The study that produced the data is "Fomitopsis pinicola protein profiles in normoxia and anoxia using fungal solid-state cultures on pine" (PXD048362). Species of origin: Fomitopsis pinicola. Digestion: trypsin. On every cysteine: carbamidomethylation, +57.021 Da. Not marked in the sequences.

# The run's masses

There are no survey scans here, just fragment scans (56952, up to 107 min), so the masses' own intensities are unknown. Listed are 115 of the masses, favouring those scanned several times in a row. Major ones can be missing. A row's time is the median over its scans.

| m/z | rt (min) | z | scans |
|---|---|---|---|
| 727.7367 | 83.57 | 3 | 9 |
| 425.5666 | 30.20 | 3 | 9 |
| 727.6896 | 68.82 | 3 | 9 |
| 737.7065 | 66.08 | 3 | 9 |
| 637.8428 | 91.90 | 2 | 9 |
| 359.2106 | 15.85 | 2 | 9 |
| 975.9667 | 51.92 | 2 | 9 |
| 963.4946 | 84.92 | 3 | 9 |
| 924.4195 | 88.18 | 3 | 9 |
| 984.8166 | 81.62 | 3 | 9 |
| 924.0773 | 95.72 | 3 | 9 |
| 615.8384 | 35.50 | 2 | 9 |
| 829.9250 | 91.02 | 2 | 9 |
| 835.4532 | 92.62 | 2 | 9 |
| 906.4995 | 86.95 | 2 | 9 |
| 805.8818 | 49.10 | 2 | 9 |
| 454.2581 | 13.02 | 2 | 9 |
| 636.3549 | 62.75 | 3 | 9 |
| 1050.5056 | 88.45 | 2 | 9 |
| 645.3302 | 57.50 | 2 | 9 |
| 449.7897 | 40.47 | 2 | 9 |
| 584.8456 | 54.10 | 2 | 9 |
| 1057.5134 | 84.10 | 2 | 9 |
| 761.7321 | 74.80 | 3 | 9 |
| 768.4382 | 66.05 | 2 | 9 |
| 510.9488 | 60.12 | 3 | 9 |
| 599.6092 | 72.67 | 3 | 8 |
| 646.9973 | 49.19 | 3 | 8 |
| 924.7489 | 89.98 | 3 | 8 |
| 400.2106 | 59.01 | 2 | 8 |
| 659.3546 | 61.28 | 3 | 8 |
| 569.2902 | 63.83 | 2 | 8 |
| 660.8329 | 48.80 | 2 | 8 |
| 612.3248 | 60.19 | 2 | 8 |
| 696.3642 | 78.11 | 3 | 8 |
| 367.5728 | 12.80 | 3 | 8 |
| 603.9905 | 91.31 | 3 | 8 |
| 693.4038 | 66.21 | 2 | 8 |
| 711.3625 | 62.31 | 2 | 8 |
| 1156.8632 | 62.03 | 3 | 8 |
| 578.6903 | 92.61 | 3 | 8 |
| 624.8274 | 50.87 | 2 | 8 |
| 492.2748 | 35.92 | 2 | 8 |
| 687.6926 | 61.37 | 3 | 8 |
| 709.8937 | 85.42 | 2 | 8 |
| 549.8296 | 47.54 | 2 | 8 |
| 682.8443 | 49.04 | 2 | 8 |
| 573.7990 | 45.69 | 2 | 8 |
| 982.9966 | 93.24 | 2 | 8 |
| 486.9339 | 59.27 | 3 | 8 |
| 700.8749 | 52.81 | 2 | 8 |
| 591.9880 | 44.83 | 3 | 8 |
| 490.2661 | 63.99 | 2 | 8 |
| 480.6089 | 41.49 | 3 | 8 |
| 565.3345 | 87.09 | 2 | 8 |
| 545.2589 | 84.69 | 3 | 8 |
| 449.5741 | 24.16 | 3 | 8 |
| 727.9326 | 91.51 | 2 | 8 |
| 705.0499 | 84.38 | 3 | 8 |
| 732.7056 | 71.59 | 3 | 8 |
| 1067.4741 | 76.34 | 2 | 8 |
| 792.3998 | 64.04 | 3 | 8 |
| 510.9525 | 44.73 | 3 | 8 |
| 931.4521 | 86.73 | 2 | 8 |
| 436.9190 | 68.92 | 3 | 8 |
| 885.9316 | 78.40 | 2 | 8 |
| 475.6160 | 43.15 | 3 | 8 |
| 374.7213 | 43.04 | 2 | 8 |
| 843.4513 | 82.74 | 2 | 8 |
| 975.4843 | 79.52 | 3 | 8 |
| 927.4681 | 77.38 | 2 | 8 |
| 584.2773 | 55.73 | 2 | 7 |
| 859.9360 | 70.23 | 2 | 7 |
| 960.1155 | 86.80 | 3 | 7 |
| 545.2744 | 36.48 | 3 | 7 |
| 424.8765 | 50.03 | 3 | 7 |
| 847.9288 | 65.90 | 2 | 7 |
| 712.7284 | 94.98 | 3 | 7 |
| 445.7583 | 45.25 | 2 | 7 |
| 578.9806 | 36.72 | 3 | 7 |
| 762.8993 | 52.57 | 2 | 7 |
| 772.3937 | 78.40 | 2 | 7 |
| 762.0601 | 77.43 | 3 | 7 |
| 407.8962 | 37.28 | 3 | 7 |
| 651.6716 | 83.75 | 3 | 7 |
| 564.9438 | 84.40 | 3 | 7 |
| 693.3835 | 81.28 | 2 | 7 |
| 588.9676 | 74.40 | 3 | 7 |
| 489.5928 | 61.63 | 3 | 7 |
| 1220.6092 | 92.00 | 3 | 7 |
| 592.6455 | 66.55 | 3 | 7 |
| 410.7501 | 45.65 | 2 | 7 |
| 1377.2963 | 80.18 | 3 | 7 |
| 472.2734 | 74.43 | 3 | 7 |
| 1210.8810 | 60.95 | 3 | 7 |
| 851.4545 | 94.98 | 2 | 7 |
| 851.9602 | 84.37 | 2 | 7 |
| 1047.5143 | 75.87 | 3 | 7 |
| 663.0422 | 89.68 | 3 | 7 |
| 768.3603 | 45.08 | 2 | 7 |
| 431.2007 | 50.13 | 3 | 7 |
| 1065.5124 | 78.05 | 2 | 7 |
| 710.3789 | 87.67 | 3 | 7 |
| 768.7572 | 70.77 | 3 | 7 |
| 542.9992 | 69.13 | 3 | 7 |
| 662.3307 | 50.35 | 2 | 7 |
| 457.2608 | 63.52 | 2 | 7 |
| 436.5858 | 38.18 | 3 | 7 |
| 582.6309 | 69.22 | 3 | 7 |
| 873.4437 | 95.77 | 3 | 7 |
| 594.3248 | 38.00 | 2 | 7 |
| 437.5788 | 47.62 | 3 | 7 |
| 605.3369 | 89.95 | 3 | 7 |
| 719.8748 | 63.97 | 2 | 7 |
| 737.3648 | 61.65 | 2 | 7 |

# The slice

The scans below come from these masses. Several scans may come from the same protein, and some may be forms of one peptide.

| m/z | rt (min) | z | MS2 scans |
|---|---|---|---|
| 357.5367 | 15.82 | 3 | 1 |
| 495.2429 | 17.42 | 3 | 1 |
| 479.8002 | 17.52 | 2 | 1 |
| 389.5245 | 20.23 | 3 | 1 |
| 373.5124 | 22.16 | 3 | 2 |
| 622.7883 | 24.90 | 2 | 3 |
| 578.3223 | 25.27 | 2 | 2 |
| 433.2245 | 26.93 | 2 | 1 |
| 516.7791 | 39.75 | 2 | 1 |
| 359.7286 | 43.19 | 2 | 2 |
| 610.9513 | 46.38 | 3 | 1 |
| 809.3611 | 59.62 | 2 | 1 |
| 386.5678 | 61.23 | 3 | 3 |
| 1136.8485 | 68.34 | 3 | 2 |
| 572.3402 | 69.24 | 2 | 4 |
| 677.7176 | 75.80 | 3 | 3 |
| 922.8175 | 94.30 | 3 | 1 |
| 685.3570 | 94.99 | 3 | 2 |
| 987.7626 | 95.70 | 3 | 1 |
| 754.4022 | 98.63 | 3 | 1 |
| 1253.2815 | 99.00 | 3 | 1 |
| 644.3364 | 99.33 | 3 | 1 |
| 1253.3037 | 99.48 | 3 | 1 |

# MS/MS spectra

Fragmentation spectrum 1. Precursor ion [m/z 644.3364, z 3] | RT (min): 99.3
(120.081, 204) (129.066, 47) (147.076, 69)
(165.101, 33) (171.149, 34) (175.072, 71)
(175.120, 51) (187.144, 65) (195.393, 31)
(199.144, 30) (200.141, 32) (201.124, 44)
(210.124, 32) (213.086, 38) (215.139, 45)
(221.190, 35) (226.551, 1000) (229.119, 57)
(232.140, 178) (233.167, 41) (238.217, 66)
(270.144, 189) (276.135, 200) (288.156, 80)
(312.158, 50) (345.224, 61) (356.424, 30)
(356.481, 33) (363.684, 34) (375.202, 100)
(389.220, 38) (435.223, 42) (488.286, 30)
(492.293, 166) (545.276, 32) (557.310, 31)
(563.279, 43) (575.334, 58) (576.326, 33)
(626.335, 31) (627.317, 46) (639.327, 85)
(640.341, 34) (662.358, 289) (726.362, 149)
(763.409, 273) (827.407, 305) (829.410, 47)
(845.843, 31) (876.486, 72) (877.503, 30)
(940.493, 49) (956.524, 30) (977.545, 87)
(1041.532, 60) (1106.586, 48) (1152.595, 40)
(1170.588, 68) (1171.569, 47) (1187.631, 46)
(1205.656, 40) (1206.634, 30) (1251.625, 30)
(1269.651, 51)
Leading candidate: SSIFQVVETLTSM[+15.9949]FIGR - very high
Marked peaks:
- imm(F), 120.081
- a2+, 147.076
- internal VV-CO, 171.149
- b2+, 175.072
- y1+, 175.120
- internal TL-CO, 187.144
- internal VV, 199.144
- internal SI, 201.124
- internal TL, 215.139
- internal VE, 229.119
- y2+, 232.140
- b3-H2O+, 270.144
- internal FQ, 276.135
- b3+, 288.156
- y3+, 345.224
- y6++, 363.684
- internal FQV, 375.202
- internal IFQ, 389.220
- b4+, 435.223
- internal IFQV, 488.286
- y4+, 492.293
- b5-H2O+, 545.276
- b5+, 563.279
- y5-CH4SO+, 575.334
- y5+, 639.327
- b6+, 662.358
- y6+, 726.362
- y7-CH4SO+, 763.409
- y7+, 827.407
- y8+, 940.493
- y9-CH4SO+, 977.545
- y9+, 1041.532
- y10-CH4SO+, 1106.586
- y10+, 1170.588
- b11-H2O+, 1187.631
- b11+, 1205.656
- y11-H2O+, 1251.625
- y11+, 1269.651

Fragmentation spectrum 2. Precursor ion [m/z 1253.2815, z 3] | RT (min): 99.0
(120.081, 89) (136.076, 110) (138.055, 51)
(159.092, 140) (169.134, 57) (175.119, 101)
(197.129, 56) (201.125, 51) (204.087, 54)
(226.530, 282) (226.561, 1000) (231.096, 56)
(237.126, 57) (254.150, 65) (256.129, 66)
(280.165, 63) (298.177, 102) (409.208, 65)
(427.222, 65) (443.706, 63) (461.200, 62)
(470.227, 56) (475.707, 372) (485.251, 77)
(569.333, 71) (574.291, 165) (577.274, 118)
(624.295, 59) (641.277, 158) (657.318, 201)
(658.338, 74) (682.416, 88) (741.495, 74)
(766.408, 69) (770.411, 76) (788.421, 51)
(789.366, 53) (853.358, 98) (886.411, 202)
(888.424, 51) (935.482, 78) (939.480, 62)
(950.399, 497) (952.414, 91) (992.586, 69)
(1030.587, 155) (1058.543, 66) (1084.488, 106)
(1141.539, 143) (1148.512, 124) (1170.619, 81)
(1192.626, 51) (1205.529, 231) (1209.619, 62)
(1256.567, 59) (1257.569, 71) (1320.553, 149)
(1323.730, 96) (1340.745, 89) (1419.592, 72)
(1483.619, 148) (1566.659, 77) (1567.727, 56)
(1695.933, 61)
Leading candidate: not identified

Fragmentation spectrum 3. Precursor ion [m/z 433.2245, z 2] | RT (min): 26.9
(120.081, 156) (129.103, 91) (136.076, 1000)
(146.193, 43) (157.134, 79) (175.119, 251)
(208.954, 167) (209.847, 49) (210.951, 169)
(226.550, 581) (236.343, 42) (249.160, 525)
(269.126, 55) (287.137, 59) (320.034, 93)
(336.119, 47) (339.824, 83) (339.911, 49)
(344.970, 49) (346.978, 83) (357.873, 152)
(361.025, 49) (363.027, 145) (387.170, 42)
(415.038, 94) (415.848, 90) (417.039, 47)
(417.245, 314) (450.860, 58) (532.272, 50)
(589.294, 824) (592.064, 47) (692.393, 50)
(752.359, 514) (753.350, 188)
Leading candidate: LYGDIER - very high
Marked peaks:
- imm(Y), 136.076
- y1+, 175.119
- a2+, 249.160
- y2-NH3+, 287.137
- internal YGD, 336.119
- y3+, 417.245
- y4+, 532.272
- y5+, 589.294
- y6+, 752.359

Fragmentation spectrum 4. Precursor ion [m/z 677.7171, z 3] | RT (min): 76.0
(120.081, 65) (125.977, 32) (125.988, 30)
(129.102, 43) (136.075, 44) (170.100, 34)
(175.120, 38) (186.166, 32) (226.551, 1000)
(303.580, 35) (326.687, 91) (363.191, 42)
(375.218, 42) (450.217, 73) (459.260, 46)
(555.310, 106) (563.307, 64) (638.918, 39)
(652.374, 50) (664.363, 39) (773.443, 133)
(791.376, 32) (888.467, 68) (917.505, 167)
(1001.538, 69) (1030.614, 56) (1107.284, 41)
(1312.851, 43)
Leading candidate: KPSELPPPAILDPLISESK - very high
Marked peaks:
- y1-H2O+, 129.102
- b6++, 326.687
- y3+, 363.191
- b7++, 375.218
- y4+, 450.217
- b9++, 459.260
- b5+, 555.310
- y5+, 563.307
- b6+, 652.374
- y7+, 773.443
- y8+, 888.467
- b9+, 917.505
- y9+, 1001.538

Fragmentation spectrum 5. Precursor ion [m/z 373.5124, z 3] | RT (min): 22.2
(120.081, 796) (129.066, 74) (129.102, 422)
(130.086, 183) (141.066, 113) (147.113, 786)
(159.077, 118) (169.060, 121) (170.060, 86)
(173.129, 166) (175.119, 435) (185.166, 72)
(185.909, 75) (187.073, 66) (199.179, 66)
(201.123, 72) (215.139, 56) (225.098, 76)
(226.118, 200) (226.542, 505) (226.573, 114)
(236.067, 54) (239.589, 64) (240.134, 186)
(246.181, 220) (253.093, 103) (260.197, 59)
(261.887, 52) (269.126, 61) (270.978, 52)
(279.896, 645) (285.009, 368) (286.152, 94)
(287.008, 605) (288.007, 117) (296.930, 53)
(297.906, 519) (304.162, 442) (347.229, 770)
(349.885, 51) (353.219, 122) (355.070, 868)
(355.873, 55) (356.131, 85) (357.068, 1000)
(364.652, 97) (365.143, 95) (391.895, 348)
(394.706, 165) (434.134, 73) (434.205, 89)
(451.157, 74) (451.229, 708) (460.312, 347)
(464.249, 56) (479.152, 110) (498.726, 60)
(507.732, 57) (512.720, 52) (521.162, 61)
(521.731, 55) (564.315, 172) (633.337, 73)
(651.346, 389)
Leading candidate: NTDHSLFER - very high
Marked peaks:
- imm(F), 120.081
- y1+, 175.119
- y3++, 226.118
- y2-H2O+, 286.152
- y2+, 304.162
- y6++, 394.706
- y3-NH3+, 434.205
- b4-NH3+, 451.157
- y3+, 451.229
- y4+, 564.315
- y5-H2O+, 633.337
- y5+, 651.346

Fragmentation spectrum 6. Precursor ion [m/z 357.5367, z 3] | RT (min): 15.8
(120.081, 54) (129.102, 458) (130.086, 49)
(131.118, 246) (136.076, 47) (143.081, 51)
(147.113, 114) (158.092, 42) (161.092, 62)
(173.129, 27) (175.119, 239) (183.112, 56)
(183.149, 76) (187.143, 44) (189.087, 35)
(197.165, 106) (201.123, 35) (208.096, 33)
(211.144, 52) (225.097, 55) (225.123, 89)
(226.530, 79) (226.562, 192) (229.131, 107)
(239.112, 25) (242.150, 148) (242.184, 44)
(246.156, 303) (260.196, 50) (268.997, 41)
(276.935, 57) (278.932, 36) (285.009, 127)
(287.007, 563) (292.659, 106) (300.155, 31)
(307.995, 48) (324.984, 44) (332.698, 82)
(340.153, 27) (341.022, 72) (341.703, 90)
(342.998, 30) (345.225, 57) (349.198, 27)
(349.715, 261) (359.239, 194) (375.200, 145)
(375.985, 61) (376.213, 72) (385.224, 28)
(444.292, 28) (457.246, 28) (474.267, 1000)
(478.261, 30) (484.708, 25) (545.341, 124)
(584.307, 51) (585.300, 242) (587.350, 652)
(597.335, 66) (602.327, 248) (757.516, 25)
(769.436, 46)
Leading candidate: STLSHTVVAR - very high
Marked peaks:
- y1-NH3+, 158.092
- a2+, 161.092
- y1+, 175.119
- b2+, 189.087
- y2-NH3+, 229.131
- y2+, 246.156
- y6-H2O++, 332.698
- y6++, 341.703
- y3+, 345.225
- y7-H2O++, 376.213
- y7++, 385.224
- y4+, 444.292
- y5+, 545.341
- y7+, 769.436

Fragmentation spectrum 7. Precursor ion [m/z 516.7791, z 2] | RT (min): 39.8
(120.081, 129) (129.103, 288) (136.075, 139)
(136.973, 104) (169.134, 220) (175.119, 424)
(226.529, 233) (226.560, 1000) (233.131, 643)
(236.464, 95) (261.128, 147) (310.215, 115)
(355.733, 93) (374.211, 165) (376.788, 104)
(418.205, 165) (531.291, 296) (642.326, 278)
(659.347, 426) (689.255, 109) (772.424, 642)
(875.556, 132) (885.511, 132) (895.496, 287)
Leading candidate: M[+15.9949]LLQLNER - very high
Marked peaks:
- y1+, 175.119
- a2+, 233.131
- b2+, 261.128
- b3-CH4SO+, 310.215
- b3+, 374.211
- y3+, 418.205
- y4+, 531.291
- y5-NH3+, 642.326
- y5+, 659.347
- y6+, 772.424
- y7+, 885.511

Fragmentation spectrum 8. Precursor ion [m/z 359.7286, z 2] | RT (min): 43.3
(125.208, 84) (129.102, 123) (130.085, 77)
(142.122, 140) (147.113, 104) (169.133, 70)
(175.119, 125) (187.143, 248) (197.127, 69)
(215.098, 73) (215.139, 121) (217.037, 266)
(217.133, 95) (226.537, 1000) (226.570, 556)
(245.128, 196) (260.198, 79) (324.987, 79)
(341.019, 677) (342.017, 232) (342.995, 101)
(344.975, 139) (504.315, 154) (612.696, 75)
Leading candidate: no confident match

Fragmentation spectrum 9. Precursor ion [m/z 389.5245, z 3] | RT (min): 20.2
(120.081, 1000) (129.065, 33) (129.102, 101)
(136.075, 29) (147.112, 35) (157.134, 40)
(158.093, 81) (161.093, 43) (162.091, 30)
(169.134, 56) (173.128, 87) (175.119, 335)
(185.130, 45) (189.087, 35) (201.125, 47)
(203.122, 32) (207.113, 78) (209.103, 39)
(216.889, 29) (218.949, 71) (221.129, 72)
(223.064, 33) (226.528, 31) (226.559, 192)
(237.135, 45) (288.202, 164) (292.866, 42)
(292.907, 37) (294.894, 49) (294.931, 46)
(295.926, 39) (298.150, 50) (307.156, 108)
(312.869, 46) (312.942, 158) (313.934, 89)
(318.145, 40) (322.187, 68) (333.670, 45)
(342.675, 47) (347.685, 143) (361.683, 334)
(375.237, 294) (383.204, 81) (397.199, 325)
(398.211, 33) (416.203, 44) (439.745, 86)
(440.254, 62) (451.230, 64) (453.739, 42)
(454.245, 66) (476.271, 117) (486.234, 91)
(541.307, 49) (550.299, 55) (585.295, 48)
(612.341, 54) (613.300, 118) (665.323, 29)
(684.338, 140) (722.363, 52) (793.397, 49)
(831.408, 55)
Leading candidate: FSTFAHTAER - high
Marked peaks:
- imm(F), 120.081
- y1-NH3+, 158.093
- y1+, 175.119
- a2+, 207.113
- y5-H2O++, 298.150
- y5++, 307.156
- b3-H2O+, 318.145
- y6-H2O++, 333.670
- y6++, 342.675
- y7++, 416.203
- y5+, 613.300
- y6+, 684.338
- y7+, 831.408

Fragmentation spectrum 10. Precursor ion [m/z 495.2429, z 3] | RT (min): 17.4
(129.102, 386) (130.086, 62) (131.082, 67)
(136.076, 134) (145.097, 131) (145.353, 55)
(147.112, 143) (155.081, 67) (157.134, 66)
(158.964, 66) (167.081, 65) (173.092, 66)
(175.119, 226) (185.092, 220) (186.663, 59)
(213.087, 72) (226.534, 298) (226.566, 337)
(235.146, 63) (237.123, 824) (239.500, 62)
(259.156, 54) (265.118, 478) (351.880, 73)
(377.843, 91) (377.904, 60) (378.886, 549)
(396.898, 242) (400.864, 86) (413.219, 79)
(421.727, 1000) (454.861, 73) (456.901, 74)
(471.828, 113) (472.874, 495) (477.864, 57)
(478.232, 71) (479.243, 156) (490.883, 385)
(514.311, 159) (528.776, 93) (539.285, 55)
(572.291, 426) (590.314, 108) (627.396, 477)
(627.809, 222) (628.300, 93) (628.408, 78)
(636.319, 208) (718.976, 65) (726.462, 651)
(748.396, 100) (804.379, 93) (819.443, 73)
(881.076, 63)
Leading candidate: DPQSVDPTRPTDR - very high
Marked peaks:
- y1+, 175.119
- a2+, 185.092
- b2+, 213.087
- y7-NH3++, 413.219
- y7++, 421.727
- y12+++, 456.901
- y8++, 479.243
- y9++, 528.776
- y10++, 572.291
- y11-NH3++, 627.809
- y11++, 636.319

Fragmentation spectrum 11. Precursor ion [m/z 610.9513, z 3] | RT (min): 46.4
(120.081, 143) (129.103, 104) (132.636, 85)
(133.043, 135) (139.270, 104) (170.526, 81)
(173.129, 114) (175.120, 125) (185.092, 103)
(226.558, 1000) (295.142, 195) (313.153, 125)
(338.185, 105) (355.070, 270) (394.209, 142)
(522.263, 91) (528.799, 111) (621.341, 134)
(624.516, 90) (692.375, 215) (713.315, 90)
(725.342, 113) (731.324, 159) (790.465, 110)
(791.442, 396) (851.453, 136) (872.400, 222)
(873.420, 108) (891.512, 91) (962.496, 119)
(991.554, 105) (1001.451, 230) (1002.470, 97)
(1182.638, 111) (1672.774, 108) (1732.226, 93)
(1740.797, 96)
Leading candidate: GRGNVCSVEFNCLYR - high
Marked peaks:
- imm(F), 120.081
- imm(C(cam)), 133.043
- y1+, 175.120
- y2+, 338.185
- b7-H2O+, 713.315
- y5+, 725.342
- b7+, 731.324
- y6+, 872.400
- y7+, 1001.451

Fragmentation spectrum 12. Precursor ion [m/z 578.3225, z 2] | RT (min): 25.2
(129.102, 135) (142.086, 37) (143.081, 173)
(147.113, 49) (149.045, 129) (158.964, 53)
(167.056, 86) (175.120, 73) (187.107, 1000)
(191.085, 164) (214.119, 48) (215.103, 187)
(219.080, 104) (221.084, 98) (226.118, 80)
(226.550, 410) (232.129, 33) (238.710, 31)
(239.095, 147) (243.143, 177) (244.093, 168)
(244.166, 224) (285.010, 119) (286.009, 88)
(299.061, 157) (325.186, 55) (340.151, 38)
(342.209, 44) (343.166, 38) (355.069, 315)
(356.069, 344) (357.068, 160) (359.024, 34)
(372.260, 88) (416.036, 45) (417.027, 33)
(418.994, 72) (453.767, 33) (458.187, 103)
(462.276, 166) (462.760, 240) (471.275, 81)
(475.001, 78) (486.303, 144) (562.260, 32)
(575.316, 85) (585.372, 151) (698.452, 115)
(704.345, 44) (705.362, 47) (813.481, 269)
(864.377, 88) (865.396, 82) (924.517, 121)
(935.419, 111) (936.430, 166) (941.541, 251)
Leading candidate: DVQDLVNKPK - very high
Marked peaks:
- y1-H2O+, 129.102
- y1+, 147.113
- a2+, 187.107
- internal VN, 214.119
- b2+, 215.103
- internal NK, 243.143
- internal QD, 244.093
- y2+, 244.166
- b3+, 343.166
- y3+, 372.260
- b4+, 458.187
- y8-NH3++, 462.760
- y8++, 471.275
- y4+, 486.303
- y5+, 585.372
- y6+, 698.452
- y7+, 813.481
- y8-NH3+, 924.517
- y8+, 941.541

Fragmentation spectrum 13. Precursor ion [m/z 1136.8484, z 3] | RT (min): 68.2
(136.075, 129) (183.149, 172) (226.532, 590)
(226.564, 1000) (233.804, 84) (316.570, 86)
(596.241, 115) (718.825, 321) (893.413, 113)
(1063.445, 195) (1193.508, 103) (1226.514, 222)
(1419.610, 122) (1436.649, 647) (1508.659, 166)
Leading candidate: TNHENPSINETSSYVDLAPLYGNNQEMQDK - low
Marked peaks:
- imm(Y), 136.075
- b5+, 596.241
- y12++, 718.825
- b8+, 893.413
- y9+, 1063.445
- y10+, 1226.514
- y12-NH3+, 1419.610
- y12+, 1436.649

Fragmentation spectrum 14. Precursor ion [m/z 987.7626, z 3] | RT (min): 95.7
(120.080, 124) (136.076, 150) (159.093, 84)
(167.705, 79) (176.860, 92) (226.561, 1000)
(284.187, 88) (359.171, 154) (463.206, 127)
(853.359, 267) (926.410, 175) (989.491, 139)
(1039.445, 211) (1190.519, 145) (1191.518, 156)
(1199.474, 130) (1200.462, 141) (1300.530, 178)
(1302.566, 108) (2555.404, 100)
Leading candidate: GDRYFTADYTPFNLTCWGFADCQR - high
Marked peaks:
- imm(F), 120.080
- imm(Y), 136.076
- imm(W), 159.093
- internal PFN, 359.171
- y3+, 463.206
- y7+, 853.359
- b8+, 926.410
- y8+, 1039.445
- b10+, 1190.519
- b10+ M+1, 1191.518
- y9+, 1199.474
- y10+, 1300.530

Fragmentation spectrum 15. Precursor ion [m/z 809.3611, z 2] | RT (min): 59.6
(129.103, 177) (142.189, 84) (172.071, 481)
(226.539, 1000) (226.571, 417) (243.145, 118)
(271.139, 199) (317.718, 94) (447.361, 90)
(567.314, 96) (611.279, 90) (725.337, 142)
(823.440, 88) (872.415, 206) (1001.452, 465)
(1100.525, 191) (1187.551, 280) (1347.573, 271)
Compared with scan 11, this peptide measures about 213.12 Da lighter. Shared peaks include scan 11's y5+, y6+ and y7+.
Leading candidate: GNVCSVEFNCLYR - very high
Marked peaks:
- b2+, 172.071
- a3+, 243.145
- b3+, 271.139
- y5+, 725.337
- y6+, 872.415
- y7+, 1001.452
- y8+, 1100.525
- y9+, 1187.551
- y10+, 1347.573

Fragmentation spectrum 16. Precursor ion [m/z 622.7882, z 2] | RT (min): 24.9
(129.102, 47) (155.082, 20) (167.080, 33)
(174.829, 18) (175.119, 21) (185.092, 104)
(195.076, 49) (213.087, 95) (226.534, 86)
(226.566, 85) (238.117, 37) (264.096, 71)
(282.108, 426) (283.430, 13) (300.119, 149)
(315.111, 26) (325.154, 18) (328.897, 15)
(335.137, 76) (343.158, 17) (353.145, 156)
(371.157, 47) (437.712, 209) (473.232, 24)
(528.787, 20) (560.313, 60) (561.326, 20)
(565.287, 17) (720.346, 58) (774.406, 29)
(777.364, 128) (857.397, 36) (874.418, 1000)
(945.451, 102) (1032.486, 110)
Leading candidate: DPSAPGCGSALGR - very high
Marked peaks:
- internal PG, 155.082
- y1+, 175.119
- a2+, 185.092
- b2-H2O+, 195.076
- b2+, 213.087
- b3-H2O+, 282.108
- b3+, 300.119
- internal PGC, 315.111
- a4+, 343.158
- b4-H2O+, 353.145
- b4+, 371.157
- y9++, 437.712
- y10++, 473.232
- y6+, 560.313
- y7+, 720.346
- y8+, 777.364
- y9-NH3+, 857.397
- y9+, 874.418
- y10+, 945.451
- y11+, 1032.486

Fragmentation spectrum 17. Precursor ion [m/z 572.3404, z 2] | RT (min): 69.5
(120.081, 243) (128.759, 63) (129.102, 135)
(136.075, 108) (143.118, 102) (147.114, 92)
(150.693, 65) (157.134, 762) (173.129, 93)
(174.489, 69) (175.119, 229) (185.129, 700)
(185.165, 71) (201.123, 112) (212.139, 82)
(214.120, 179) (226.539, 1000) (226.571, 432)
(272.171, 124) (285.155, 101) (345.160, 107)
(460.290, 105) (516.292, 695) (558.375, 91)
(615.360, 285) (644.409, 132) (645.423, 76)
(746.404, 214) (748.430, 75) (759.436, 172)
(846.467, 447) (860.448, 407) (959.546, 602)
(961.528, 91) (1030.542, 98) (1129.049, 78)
Leading candidate: AILSDAIALTR - very high
Marked peaks:
- a2+, 157.134
- y1+, 175.119
- b2+, 185.129
- y4+, 460.290
- y6+, 644.409
- y7+, 759.436
- y8+, 846.467
- y9+, 959.546

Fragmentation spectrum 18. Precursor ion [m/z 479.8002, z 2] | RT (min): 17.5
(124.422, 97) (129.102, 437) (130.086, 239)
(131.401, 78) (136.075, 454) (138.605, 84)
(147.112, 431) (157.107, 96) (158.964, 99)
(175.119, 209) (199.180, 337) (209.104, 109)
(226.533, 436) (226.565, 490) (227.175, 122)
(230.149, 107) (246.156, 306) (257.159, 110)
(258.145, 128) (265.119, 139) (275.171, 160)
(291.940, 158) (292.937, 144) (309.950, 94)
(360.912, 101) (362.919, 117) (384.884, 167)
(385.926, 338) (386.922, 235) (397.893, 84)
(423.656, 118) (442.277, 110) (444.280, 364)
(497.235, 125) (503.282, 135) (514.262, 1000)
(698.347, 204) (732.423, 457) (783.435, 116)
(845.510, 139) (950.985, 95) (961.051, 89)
Leading candidate: ILTKLDQK - very high
Marked peaks:
- y1-H2O+, 129.102
- y1-NH3+, 130.086
- y1+, 147.112
- a2+, 199.180
- b2+, 227.175
- y2-H2O+, 257.159
- y2-NH3+, 258.145
- y2+, 275.171
- y4+, 503.282
- y6+, 732.423
- y7+, 845.510

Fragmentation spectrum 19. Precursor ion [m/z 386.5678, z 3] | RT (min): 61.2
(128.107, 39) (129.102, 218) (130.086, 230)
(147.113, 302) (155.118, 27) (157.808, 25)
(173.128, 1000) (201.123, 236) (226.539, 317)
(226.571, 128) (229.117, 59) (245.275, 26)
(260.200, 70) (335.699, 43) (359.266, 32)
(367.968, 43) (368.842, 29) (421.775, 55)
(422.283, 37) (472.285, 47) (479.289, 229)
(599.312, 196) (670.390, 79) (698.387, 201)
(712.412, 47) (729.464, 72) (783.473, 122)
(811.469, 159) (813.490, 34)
Leading candidate: SLDIVRDVLK - very high
Marked peaks:
- y1-H2O+, 129.102
- y1-NH3+, 130.086
- y1+, 147.113
- a2+, 173.128
- b2+, 201.123
- internal LD, 229.117
- y2+, 260.200
- y3+, 359.266
- y7++, 421.775
- y8++, 479.289
- y6+, 729.464

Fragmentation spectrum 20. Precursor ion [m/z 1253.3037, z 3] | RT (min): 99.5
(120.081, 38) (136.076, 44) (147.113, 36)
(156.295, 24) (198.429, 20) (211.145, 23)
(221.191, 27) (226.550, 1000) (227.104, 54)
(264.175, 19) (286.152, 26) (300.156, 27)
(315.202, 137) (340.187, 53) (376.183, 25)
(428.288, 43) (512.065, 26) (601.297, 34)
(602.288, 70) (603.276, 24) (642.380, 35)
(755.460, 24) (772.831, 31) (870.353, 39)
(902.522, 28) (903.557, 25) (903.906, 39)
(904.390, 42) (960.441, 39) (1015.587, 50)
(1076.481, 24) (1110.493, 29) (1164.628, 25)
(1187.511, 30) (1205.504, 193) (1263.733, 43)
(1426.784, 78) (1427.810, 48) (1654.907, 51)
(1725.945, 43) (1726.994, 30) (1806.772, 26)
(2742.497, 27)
Leading candidate: ERPDAEGDYTAPELFDILADIYTFLFLDVLPAK - high
Marked peaks:
- imm(F), 120.081
- imm(Y), 136.076
- y1+, 147.113
- b2+, 286.152
- internal LAD, 300.156
- y3+, 315.202
- internal PEL, 340.187
- y4+, 428.288
- y6+, 642.380
- y7+, 755.460
- b8+, 870.353
- y8+, 902.522
- b16++, 903.906
- b17++, 960.441
- b11-H2O+, 1187.511
- b11+, 1205.504
- y11+, 1263.733
- y12+, 1426.784
- y14+, 1654.907
- y15+, 1725.945
- b16+, 1806.772

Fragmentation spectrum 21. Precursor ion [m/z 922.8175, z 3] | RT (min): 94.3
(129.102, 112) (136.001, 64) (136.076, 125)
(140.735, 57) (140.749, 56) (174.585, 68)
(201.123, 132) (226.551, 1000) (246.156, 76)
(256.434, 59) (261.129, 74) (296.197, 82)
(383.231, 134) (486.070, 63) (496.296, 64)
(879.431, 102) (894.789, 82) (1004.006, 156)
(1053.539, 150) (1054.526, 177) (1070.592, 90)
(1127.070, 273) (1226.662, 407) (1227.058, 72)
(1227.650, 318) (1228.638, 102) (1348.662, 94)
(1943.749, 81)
Leading candidate: LSLSLFVDSAEGLAHPSVAANDLQVGR - low
Marked peaks:
- b2+, 201.123
- b3-H2O+, 296.197
- b4-H2O+, 383.231
- y20++, 1004.006
- y21++, 1053.539
- y22++, 1127.070
- y12+, 1226.662

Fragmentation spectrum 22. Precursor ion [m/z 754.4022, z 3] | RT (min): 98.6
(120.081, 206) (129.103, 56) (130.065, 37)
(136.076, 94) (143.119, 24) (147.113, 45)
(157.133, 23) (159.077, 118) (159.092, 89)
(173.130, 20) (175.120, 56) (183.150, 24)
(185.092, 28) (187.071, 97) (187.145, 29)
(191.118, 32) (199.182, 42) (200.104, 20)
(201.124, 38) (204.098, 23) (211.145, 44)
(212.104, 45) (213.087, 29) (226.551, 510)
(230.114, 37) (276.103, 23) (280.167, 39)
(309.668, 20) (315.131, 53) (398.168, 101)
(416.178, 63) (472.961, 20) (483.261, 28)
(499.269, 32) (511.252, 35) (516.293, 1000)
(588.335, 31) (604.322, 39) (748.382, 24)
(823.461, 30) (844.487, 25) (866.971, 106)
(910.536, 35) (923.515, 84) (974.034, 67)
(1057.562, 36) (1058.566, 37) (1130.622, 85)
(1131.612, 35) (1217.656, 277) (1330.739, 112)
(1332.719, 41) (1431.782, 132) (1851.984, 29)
Leading candidate: DAQTLSGYVLEALRLDPPFR - high
Marked peaks:
- imm(F), 120.081
- imm(Y), 136.076
- a2+, 159.077
- internal LS-CO, 173.130
- y1+, 175.120
- internal DP-CO, 185.092
- b2+, 187.071
- internal AQ, 200.104
- internal LS, 201.124
- internal QT-H2O, 212.104
- internal DP, 213.087
- internal QT, 230.114
- b3+, 315.131
- b4-H2O+, 398.168
- b4+, 416.178
- y4-NH3+, 499.269
- b5-H2O+, 511.252
- y4+, 516.293
- y14++, 823.461
- y15++, 866.971
- y16++, 923.515
- y17++, 974.034

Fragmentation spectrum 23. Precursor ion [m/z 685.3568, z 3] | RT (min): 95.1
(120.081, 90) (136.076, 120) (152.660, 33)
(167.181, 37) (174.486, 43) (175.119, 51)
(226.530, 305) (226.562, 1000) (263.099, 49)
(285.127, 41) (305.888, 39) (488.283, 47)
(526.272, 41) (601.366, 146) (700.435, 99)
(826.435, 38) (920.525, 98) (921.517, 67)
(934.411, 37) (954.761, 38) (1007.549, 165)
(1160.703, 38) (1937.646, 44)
Leading candidate: FDQKDAQTLSGYVLEALR - high
Marked peaks:
- imm(F), 120.081
- imm(Y), 136.076
- y1+, 175.119
- b2+, 263.099
- y4+, 488.283
- y5+, 601.366
- y6+, 700.435
- y8+, 920.525
- y9+, 1007.549

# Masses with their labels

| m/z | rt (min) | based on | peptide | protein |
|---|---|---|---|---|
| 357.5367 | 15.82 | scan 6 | STLSHTVVAR | CIA1 |
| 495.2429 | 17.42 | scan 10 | DPQSVDPTRPTDR | Linoleate diol synthase (S8FQU7) |
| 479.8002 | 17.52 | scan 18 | ILTKLDQK | Linoleate diol synthase (S8FQU7) |
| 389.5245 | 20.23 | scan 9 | FSTFAHTAER | Linoleate diol synthase (S8FQU7) |
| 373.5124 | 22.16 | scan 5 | NTDHSLFER | Linoleate diol synthase (S8FQU7) |
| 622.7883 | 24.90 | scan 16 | DPSAPGCGSALGR | Linoleate diol synthase (S8FQU7) |
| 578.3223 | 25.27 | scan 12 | DVQDLVNKPK | Linoleate diol synthase (S8FQU7) |
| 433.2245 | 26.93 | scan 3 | LYGDIER | Linoleate diol synthase (S8FQU7) |
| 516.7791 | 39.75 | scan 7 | M[+15.9949]LLQLNER | Linoleate diol synthase (S8FQU7) |
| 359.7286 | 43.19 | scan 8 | no label | - |
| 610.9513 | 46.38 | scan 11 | GRGNVCSVEFNCLYR | Linoleate diol synthase (S8FQU7) |
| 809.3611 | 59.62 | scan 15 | GNVCSVEFNCLYR | Linoleate diol synthase (S8FQU7) |
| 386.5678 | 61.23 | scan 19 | SLDIVRDVLK | Linoleate diol synthase (S8FQU7) |
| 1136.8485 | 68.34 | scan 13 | TNHENPSINETSSYVDLAPLYGNNQEMQDK (uncertain) | Linoleate diol synthase (S8FQU7), if the peptide is right |
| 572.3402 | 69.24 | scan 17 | AILSDAIALTR | Linoleate diol synthase (S8FQU7) |
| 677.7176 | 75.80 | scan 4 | KPSELPPPAILDPLISESK | Ferredoxin reductase-like C-terminal NADP-linked domain-containing protein (S8EHN2) |
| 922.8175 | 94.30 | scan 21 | LSLSLFVDSAEGLAHPSVAANDLQVGR (uncertain) | Ferredoxin reductase-like C-terminal NADP-linked domain-containing protein (S8EHN2), if the peptide is right |
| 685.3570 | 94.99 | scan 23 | FDQKDAQTLSGYVLEALR | Linoleate diol synthase (S8FQU7) |
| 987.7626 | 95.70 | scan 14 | GDRYFTADYTPFNLTCWGFADCQR | Linoleate diol synthase (S8FQU7) |
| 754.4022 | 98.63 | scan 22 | DAQTLSGYVLEALRLDPPFR | Linoleate diol synthase (S8FQU7) |
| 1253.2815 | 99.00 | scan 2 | no label | - |
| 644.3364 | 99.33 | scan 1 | SSIFQVVETLTSM[+15.9949]FIGR | Linoleate diol synthase (S8FQU7) |
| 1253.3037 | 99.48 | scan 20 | ERPDAEGDYTAPELFDILADIYTFLFLDVLPAK | Linoleate diol synthase (S8FQU7) |

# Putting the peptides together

- Scans 1, 3, 5, 7, 9, 10, 11, 12, 14, 15, 16, 17, 18, 19, 20, 22 and 23: 17 peptides of Linoleate diol synthase (FOMPIDRAFT_99109, S8FQU7, Fomitopsis schrenkii). These scans cover residues 4-13, 267-274, 345-368, 511-517, 547-594, 624-631, 734-743, 761-793, 822-838, 894-927 and 966-978 of its 1055 residues. Scan 13 may belong here too.